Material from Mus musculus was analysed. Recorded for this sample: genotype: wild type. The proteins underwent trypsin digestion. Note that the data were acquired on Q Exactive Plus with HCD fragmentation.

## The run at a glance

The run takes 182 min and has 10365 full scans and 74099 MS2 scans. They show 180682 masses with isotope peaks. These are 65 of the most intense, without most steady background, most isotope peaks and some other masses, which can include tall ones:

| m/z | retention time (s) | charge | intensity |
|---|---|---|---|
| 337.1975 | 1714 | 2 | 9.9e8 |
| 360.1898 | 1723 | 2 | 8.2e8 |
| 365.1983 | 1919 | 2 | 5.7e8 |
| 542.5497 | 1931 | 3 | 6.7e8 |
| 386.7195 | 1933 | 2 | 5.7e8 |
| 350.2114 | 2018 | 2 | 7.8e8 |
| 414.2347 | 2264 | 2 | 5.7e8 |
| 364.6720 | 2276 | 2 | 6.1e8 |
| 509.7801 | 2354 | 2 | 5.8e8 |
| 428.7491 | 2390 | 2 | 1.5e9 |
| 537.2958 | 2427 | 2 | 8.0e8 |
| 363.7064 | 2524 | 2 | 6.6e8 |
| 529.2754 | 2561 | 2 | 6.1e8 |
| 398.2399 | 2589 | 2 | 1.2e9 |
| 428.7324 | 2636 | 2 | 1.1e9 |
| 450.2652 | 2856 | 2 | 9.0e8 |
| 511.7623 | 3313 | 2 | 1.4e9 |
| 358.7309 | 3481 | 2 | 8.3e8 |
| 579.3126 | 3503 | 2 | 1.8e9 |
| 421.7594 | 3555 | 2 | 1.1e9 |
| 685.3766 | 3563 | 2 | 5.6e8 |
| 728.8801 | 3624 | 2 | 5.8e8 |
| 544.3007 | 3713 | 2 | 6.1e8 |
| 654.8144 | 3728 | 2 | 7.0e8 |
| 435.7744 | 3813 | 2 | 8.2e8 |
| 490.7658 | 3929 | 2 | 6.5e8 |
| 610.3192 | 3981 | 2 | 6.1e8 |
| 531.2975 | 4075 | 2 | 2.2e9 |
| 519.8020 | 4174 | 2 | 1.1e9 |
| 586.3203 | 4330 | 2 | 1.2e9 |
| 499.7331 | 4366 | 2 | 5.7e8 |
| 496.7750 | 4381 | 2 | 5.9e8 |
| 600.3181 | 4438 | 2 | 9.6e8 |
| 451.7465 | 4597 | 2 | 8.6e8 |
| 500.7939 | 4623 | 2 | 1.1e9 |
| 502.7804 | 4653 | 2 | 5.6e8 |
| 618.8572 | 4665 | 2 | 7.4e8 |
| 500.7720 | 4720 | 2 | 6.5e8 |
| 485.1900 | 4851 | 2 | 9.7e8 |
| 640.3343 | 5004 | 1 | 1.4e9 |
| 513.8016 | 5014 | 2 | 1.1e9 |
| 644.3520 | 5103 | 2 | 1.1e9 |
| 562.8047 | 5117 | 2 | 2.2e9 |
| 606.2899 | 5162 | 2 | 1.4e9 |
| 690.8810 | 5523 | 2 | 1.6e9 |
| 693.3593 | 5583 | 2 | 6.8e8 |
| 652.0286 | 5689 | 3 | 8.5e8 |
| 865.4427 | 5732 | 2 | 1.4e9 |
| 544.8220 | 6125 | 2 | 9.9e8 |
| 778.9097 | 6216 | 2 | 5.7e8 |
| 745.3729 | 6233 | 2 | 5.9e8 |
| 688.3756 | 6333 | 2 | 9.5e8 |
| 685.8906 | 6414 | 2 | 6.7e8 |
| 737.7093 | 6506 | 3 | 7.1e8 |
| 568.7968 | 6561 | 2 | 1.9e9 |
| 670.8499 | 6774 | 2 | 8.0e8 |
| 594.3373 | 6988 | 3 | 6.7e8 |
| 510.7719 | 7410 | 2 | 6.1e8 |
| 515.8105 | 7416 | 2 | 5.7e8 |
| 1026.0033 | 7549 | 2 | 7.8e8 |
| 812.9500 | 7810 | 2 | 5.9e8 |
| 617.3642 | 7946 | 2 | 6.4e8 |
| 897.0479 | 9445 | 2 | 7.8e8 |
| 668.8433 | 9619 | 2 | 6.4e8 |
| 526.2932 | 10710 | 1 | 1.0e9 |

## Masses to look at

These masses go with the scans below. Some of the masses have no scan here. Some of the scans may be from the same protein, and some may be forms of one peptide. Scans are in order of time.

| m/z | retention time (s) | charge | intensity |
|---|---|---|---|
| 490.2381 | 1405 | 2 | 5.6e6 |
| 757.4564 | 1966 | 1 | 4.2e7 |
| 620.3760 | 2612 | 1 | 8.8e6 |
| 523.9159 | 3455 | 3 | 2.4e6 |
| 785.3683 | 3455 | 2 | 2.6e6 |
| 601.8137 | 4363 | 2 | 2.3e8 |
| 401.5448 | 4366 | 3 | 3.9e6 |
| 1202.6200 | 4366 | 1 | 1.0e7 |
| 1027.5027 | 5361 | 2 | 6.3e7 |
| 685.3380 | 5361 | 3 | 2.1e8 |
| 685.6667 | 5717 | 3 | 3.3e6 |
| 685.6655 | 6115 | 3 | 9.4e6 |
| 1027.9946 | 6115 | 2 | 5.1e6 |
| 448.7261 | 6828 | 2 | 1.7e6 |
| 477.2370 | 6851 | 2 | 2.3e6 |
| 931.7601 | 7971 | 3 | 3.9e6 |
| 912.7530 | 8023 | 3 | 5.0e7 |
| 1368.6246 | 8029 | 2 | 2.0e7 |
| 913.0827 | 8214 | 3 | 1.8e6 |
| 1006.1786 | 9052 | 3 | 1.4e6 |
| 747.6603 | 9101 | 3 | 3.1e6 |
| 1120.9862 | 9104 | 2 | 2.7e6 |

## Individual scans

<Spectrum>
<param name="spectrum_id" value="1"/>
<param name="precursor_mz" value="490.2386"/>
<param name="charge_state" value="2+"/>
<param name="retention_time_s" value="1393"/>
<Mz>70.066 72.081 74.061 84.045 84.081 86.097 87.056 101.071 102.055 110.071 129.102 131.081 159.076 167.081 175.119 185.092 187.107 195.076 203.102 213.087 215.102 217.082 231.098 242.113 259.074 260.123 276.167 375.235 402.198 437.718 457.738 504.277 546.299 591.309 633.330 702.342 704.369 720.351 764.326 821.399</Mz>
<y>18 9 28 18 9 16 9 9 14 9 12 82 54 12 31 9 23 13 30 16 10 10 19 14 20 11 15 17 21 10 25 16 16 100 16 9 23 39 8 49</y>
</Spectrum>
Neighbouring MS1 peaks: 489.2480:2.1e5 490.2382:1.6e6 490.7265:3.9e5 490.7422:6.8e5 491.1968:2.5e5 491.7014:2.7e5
Hits:
1. SATESEVTR, probability 99%
Peak assignments:
m/z 591.309: y5
m/z 131.081: a2
m/z 159.076: b2
m/z 821.399: y7
m/z 720.351: y6
m/z 175.119: y1
m/z 203.102: internal TE-CO
m/z 74.061: Imm-T
m/z 402.198: y7-H2O++
m/z 231.098: internal TE
m/z 84.045: Imm-E-H2O
m/z 375.235: y3
m/z 504.277: y4
m/z 213.087: internal TE-H2O
m/z 276.167: y2
m/z 242.113: b3-H2O
m/z 102.055: Imm-E
m/z 260.123: b3
m/z 437.718: y8-H2O++
m/z 217.082: internal ES
m/z 72.081: Imm-V
m/z 702.342: y6-H2O

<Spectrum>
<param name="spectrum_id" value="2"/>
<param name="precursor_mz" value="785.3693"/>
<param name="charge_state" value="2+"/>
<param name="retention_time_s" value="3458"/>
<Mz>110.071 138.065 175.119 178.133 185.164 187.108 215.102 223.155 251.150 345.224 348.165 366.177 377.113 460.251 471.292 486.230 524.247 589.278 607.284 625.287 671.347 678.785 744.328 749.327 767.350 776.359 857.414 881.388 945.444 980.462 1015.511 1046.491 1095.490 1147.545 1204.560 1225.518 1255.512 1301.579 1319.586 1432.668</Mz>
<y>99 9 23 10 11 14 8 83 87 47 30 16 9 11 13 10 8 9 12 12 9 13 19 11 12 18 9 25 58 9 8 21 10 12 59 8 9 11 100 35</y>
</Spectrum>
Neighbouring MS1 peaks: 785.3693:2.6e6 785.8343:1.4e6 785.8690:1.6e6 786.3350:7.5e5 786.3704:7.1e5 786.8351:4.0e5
Hits:
1. HLDGTTPVC(+57.02)EDIGR, probability 99%
Peak assignments:
m/z 1319.586: y12
m/z 110.071: Imm-H
m/z 251.150: b2
m/z 223.155: a2
m/z 1204.560: y11
m/z 945.444: y8
m/z 345.224: y3
m/z 1432.668: y13
m/z 348.165: b3-H2O
m/z 175.119: y1
m/z 1046.491: y9
m/z 776.359: prec-H2O++
m/z 366.177: b3
m/z 607.284: b6-H2O
m/z 1147.545: y10
m/z 625.287: b6
m/z 1301.579: y12-H2O
m/z 749.327: y6
m/z 460.251: y4
m/z 524.247: b5
m/z 1225.518: b11

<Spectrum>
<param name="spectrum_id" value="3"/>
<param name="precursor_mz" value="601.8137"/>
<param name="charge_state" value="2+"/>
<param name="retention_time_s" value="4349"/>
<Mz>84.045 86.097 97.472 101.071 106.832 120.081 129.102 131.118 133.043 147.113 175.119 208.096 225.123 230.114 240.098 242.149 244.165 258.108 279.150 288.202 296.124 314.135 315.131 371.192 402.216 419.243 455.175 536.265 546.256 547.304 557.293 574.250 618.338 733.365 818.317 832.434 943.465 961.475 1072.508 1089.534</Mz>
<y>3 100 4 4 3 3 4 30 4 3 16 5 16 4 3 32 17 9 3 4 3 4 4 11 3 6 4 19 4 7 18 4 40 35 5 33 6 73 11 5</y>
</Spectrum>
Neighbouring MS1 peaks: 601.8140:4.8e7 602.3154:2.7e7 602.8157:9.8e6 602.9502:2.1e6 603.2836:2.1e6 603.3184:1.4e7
Hits:
1. IQEVDAQMLR, probability 99%
Peak assignments:
m/z 86.097: Imm-L/I
m/z 961.475: y8
m/z 618.338: y5
m/z 733.365: y6
m/z 832.434: y7
m/z 242.149: b2
m/z 536.265: y9-H2O++
m/z 175.119: y1
m/z 225.123: b2-NH3
m/z 371.192: b3
m/z 1072.508: y9-NH3
m/z 258.108: internal QE
m/z 547.304: y4
m/z 419.243: y3
m/z 943.465: y8-H2O
m/z 1089.534: y9
m/z 288.202: y2
m/z 101.071: Imm-Q
m/z 315.131: internal DAQ
m/z 230.114: internal QE-CO
m/z 240.098: internal QE-H2O
m/z 84.045: Imm-E-H2O
m/z 402.216: y3-NH3

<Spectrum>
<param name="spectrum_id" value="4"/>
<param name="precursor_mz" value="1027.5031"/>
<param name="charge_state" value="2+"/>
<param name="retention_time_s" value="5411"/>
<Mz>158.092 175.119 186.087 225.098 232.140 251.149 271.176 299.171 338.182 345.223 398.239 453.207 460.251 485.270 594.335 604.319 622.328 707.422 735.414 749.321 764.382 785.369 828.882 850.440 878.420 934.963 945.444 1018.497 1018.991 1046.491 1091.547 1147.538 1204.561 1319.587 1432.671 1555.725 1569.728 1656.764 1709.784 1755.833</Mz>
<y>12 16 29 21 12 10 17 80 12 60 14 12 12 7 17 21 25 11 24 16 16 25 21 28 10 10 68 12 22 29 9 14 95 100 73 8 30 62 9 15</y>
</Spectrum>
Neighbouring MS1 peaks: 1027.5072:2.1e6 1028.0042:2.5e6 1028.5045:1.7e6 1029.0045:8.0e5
Relative to scan 2, this peptide measures about 484.27 Da heavier. Shared peaks include scan 2's y4, y6, y8, y9, y10, y11, y12 and y13. Moved by the same mass: scan 2's b2 to 735.414 (b7 here), b3 to 850.440 (b8 here), b11 to 1709.784 (b16 here).
Hits:
1. NALVSHLDGTTPVC(+57.02)EDIGR, probability 99%
Peak assignments:
m/z 1319.587: y12
m/z 1204.561: y11
m/z 299.171: b3
m/z 1432.671: y13
m/z 945.444: y8
m/z 1656.764: y15
m/z 345.223: y3
m/z 1569.728: y14
m/z 1046.491: y9
m/z 186.087: b2
m/z 850.440: b8
m/z 785.369: y14++
m/z 622.328: b6
m/z 735.414: b7
m/z 1018.991: prec-NH3++
m/z 828.882: y15++
m/z 225.098: internal SH
m/z 604.319: b6-H2O
m/z 271.176: a3
m/z 594.335: a6
m/z 175.119: y1
m/z 749.321: y6
m/z 1755.833: y16
m/z 398.239: b4
m/z 1147.538: y10
m/z 453.207: internal SHLD
m/z 1018.497: prec-H2O++
m/z 460.251: y4
m/z 338.182: internal SHL
m/z 232.140: y2
m/z 158.092: a2
m/z 707.422: a7
m/z 251.149: internal HL
m/z 878.420: y16++
m/z 934.963: y17++
m/z 1709.784: b16
m/z 1091.547: b11-H2O
m/z 485.270: b5

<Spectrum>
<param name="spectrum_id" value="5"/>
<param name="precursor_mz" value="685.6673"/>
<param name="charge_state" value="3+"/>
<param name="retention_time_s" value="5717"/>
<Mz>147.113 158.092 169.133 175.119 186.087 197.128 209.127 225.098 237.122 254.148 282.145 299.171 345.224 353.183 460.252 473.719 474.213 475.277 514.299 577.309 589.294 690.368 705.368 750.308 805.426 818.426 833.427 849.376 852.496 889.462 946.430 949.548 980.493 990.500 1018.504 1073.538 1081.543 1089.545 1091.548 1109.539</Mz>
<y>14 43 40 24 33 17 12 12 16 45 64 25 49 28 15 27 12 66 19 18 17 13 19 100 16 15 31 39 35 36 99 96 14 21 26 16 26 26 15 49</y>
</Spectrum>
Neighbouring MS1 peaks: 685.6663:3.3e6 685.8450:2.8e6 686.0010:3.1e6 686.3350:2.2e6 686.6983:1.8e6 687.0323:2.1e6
Hits: not identified

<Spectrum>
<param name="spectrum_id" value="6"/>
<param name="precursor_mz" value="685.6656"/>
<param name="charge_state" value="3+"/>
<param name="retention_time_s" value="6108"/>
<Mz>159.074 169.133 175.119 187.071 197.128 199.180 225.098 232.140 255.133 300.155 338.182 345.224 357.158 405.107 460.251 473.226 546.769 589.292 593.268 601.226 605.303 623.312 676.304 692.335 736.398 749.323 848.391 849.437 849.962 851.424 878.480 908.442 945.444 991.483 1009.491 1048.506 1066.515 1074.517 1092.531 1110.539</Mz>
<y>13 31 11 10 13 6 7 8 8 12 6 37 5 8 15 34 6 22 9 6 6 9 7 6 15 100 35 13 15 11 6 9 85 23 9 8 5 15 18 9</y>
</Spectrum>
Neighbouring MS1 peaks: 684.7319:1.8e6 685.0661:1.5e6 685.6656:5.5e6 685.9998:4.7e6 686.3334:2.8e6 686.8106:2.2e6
Relative to scan 4, the neutral mass is about 0.98 Da heavier. The peaks in common include scan 4's y1, y2, y3, y4, y6 and y8. Shifted by that mass: that scan's b2 to 187.071, b3 to 300.155, b6 to 623.312, b7 to 736.398, b8 to 851.424.
Hits:
1. N(+0.98)ALVSHLDGTTPVC(+57.02)EDIGR, probability 99%
Peak assignments:
m/z 749.323: y6
m/z 945.444: y8
m/z 345.224: y3
m/z 848.391: y7
m/z 473.226: y8++
m/z 169.133: internal PV-CO
m/z 991.483: b10-H2O
m/z 589.292: y5
m/z 1092.531: b11-H2O
m/z 460.251: y4
m/z 736.398: b7
m/z 159.074: a2
m/z 197.128: internal PV
m/z 300.155: b3
m/z 851.424: b8
m/z 175.119: y1
m/z 187.071: b2
m/z 1009.491: b10
m/z 1110.539: b11
m/z 623.312: b6
m/z 908.442: b9
m/z 232.140: y2
m/z 405.107: internal C(+57.02)ED
m/z 225.098: internal SH
m/z 605.303: b6-H2O
m/z 546.769: b11-H2O++
m/z 601.226: internal PVC(+57.02)ED
m/z 338.182: internal SHL
m/z 357.158: internal PVC(+57.02)

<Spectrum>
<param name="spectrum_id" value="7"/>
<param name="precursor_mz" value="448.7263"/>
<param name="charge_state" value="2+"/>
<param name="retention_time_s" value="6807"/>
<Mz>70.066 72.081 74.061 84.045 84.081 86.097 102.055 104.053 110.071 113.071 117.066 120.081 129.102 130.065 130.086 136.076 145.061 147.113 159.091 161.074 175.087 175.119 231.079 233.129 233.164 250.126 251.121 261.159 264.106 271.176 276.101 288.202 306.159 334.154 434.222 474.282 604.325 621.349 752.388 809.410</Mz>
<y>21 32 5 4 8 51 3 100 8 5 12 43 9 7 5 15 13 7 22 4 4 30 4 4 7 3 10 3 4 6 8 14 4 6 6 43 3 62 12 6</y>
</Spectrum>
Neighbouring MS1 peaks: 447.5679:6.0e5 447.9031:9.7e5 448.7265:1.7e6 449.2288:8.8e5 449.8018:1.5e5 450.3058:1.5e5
Hits:
1. SGMFWLR, probability 99%
Peak assignments:
m/z 104.053: Imm-M
m/z 621.349: y4
m/z 86.097: Imm-L/I
m/z 120.081: Imm-F
m/z 474.282: y3
m/z 175.119: y1
m/z 159.091: Imm-W
m/z 288.202: y2
m/z 145.061: b2
m/z 117.066: a2
m/z 752.388: y5
m/z 276.101: b3
m/z 809.410: y6
m/z 334.154: internal FW
m/z 271.176: y2-NH3
m/z 306.159: internal FW-CO
m/z 604.325: y4-NH3

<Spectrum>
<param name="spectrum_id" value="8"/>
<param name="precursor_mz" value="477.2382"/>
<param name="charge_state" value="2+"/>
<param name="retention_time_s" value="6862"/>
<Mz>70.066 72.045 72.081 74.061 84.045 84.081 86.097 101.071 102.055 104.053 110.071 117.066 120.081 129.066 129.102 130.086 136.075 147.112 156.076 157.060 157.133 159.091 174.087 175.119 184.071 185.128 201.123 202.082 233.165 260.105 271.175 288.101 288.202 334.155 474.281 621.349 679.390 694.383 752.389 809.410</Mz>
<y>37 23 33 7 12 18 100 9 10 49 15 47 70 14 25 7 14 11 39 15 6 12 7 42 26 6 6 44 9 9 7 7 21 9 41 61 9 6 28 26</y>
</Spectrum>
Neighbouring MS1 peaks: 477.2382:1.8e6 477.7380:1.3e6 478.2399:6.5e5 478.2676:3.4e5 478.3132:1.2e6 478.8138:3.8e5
Relative to scan 7, the neutral mass is about 57.02 Da heavier. Shared peaks include that scan's y1, y2, y3, y4, y5 and y6. Shifted by that mass: scan 7's b2 to 202.082.
Hits:
1. (+57.02)-SGMFWLR, probability 85%
Peak assignments:
m/z 86.097: Imm-L/I
m/z 120.081: Imm-F
m/z 621.349: y4
m/z 104.053: Imm-M
m/z 117.066: a1
m/z 202.082: b2
m/z 175.119: y1
m/z 474.281: y3
m/z 752.389: y5
m/z 809.410: y6
m/z 184.071: b2-H2O
m/z 288.202: y2
m/z 159.091: Imm-W
m/z 334.155: internal FW
m/z 271.175: y2-NH3
m/z 174.087: a2

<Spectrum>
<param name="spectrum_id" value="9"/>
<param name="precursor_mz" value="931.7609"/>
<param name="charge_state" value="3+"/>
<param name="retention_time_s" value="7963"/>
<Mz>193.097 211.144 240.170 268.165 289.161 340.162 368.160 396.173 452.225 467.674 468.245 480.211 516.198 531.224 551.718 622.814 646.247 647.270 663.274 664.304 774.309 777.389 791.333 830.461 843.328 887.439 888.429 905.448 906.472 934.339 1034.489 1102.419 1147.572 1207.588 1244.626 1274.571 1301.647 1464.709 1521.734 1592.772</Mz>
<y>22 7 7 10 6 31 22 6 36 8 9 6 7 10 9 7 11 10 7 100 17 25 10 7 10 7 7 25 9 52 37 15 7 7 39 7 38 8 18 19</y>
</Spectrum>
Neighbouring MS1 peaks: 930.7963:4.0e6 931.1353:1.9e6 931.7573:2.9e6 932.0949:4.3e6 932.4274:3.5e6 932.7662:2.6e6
Hits:
1. (+57.02)-YFYDQC(+57.02)PAVAGYGPIEQLPDYNR, probability 70%
Peak assignments:
m/z 664.304: y5
m/z 934.339: b6
m/z 1244.626: y10
m/z 1301.647: y11
m/z 1034.489: y8
m/z 452.225: y3
m/z 340.162: a2
m/z 905.448: y7
m/z 777.389: y6
m/z 193.097: a1
m/z 368.160: b2
m/z 1592.772: y14
m/z 1521.734: y13
m/z 774.309: b5
m/z 1102.419: b8
m/z 646.247: b4
m/z 268.165: internal PAV
m/z 531.224: b3
m/z 468.245: internal PIEQ
m/z 1464.709: y12
m/z 622.814: y10++
m/z 888.429: y7-NH3
m/z 1147.572: y9
m/z 211.144: internal PI
m/z 887.439: y7-H2O
m/z 289.161: y2

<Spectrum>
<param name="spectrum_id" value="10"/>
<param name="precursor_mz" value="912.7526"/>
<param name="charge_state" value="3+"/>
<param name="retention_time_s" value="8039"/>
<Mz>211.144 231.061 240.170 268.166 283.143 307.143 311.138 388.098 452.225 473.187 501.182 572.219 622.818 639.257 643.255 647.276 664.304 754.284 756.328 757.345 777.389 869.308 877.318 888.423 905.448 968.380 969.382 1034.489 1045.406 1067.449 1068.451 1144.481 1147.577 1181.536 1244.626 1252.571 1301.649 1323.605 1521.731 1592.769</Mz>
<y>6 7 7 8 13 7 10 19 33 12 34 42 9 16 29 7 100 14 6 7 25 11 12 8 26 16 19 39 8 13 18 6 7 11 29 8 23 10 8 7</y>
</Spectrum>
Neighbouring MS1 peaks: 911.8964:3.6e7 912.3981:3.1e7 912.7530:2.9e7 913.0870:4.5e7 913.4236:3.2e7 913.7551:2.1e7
Hits:
1. YFYDQC(+57.02)PAVAGYGPIEQLPDYNR, probability 99%
Peak assignments:
m/z 664.304: y5
m/z 1034.489: y8
m/z 452.225: y3
m/z 1244.626: y10
m/z 905.448: y7
m/z 777.389: y6
m/z 1301.649: y11
m/z 283.143: a2
m/z 877.318: b6
m/z 311.138: b2
m/z 622.818: y10++
m/z 1045.406: b8
m/z 268.166: internal PAV
m/z 1521.731: y13
m/z 888.423: y7-NH3
m/z 1147.577: y9
m/z 647.276: y5-NH3
m/z 1592.769: y14
m/z 211.144: internal PI
m/z 1144.481: b9

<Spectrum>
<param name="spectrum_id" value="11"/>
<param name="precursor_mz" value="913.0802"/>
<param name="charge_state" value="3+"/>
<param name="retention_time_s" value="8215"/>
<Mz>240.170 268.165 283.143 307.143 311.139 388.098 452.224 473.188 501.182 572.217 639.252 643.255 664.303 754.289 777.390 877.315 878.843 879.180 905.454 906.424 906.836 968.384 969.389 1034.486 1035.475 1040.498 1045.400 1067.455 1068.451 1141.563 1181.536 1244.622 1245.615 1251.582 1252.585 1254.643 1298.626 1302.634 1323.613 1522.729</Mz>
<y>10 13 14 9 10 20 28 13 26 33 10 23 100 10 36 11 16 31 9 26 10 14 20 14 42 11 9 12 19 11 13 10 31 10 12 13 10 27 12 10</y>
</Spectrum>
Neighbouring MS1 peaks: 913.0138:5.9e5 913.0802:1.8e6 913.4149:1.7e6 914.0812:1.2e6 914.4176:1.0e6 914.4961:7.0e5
Against scan 10, the neutral mass is about 0.98 Da heavier. Shared peaks include scan 10's b2, b6, b8, y3, y5 and y6. Moved by the same mass: scan 10's y7 to 906.424, y8 to 1035.475, y10 to 1245.615, y11 to 1302.634, y13 to 1522.729.
Hits:
1. YFYDQC(+57.02)PAVAGYGPIEQ(+0.98)LPDYNR, probability 95%
Peak assignments:
m/z 664.303: y5
m/z 1035.475: y8
m/z 777.390: y6
m/z 1245.615: y10
m/z 452.224: y3
m/z 1302.634: y11
m/z 906.424: y7
m/z 283.143: a2
m/z 268.165: internal PAV
m/z 877.315: b6
m/z 1522.729: y13
m/z 311.139: b2
m/z 1045.400: b8

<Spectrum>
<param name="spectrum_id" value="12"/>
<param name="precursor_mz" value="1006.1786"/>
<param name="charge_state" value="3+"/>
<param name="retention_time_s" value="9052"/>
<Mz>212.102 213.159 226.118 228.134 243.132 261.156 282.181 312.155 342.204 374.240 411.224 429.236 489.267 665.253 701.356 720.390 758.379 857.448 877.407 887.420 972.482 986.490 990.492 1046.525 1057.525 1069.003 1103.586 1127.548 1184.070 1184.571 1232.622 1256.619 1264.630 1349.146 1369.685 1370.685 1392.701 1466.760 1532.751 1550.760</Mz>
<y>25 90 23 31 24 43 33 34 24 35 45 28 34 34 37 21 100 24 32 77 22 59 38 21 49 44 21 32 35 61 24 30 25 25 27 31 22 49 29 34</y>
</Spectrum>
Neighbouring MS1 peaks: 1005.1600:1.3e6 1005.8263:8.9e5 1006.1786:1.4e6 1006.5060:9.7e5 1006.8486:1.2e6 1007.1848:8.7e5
Hits:
1. VVFDYLHATAFQGTPLAQAVEGPSENVR, probability 90%
Peak assignments:
m/z 758.379: y7
m/z 887.420: y8
m/z 986.490: y9
m/z 1057.525: y10
m/z 1466.760: y14
m/z 701.356: y6
m/z 1550.760: b14
m/z 282.181: internal PLA
m/z 1256.619: y12
m/z 1532.751: b14-H2O
m/z 1264.630: b11
m/z 1392.701: b12
m/z 1046.525: b9

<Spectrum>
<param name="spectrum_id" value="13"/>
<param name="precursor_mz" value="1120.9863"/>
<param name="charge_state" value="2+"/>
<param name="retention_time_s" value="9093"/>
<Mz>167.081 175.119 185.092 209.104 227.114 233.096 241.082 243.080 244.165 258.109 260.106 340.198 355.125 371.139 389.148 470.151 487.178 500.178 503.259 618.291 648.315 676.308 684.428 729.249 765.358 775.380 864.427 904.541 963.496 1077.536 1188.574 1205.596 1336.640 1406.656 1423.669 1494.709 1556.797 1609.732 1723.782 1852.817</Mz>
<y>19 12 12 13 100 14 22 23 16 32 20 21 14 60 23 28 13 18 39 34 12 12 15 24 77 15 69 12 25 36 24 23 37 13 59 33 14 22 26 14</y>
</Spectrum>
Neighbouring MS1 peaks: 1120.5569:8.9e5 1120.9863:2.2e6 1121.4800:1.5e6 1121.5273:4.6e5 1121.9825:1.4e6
Hits:
1. EMQENDASMQNVVFDYLHA, probability 99%
Peak assignments:
m/z 227.114: y2
m/z 765.358: y6
m/z 864.427: y7
m/z 371.139: b3-H2O
m/z 1423.669: y12
m/z 503.259: y4
m/z 1336.640: y11
m/z 1077.536: y9
m/z 618.291: y5
m/z 1494.709: y13
m/z 258.109: internal QE
m/z 1723.782: y15
m/z 963.496: y8
m/z 729.249: b6-H2O
m/z 1188.574: y10-NH3
m/z 389.148: b3
m/z 1205.596: y10
m/z 243.080: b2-H2O
m/z 1609.732: y14
m/z 340.198: y3
m/z 260.106: internal MQ
m/z 500.178: b4-H2O
m/z 1852.817: y16
m/z 233.096: a2
m/z 209.104: y2-H2O
m/z 1406.656: y12-NH3
m/z 487.178: internal QEND

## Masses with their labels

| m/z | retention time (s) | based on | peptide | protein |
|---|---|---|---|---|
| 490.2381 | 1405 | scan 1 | SATESEVTR | Uqcrc1 |
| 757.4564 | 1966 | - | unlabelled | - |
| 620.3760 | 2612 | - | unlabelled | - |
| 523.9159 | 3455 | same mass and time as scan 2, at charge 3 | HLDGTTPVC(+57.02)EDIGR | Uqcrc1 |
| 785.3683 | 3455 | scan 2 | HLDGTTPVC(+57.02)EDIGR | Uqcrc1 |
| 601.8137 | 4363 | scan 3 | IQEVDAQMLR | Uqcrc1 |
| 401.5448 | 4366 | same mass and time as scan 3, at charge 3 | IQEVDAQMLR | Uqcrc1 |
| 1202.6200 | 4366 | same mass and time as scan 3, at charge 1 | IQEVDAQMLR | Uqcrc1 |
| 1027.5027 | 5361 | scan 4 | NALVSHLDGTTPVC(+57.02)EDIGR | Uqcrc1 |
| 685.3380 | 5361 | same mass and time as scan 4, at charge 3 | NALVSHLDGTTPVC(+57.02)EDIGR | Uqcrc1 |
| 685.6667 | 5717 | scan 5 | unlabelled | - |
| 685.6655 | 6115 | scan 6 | N(+0.98)ALVSHLDGTTPVC(+57.02)EDIGR | Uqcrc1 |
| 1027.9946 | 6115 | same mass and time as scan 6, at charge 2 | N(+0.98)ALVSHLDGTTPVC(+57.02)EDIGR | Uqcrc1 |
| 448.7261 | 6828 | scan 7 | SGMFWLR | Uqcrc1 |
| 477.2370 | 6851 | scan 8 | (+57.02)-SGMFWLR | Uqcrc1 |
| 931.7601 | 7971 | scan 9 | (+57.02)-YFYDQC(+57.02)PAVAGYGPIEQLPDYNR (uncertain) | Uqcrc1, if the peptide is right |
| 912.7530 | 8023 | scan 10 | YFYDQC(+57.02)PAVAGYGPIEQLPDYNR | Uqcrc1 |
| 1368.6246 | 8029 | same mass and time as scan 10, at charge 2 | YFYDQC(+57.02)PAVAGYGPIEQLPDYNR | Uqcrc1 |
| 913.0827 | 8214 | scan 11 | YFYDQC(+57.02)PAVAGYGPIEQ(+0.98)LPDYNR | Uqcrc1 |
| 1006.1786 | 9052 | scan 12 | VVFDYLHATAFQGTPLAQAVEGPSENVR | Uqcrc1 |
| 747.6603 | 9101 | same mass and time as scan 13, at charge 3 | EMQENDASMQNVVFDYLHA | Uqcrc1 |
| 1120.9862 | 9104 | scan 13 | EMQENDASMQNVVFDYLHA | Uqcrc1 |

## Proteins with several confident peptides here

- Scans 1, 2, 3, 4, 6, 7, 8, 10, 11, 12 and 13: 8 peptides of Cytochrome b-c1 complex subunit 1, mitochondrial (Uqcrc1, Q9CZ13). These scans cover residues 171-209, 382-390, 397-415, 433-442, 448-470 and 473-479 of its 480 residues. Scan 9 may belong here too.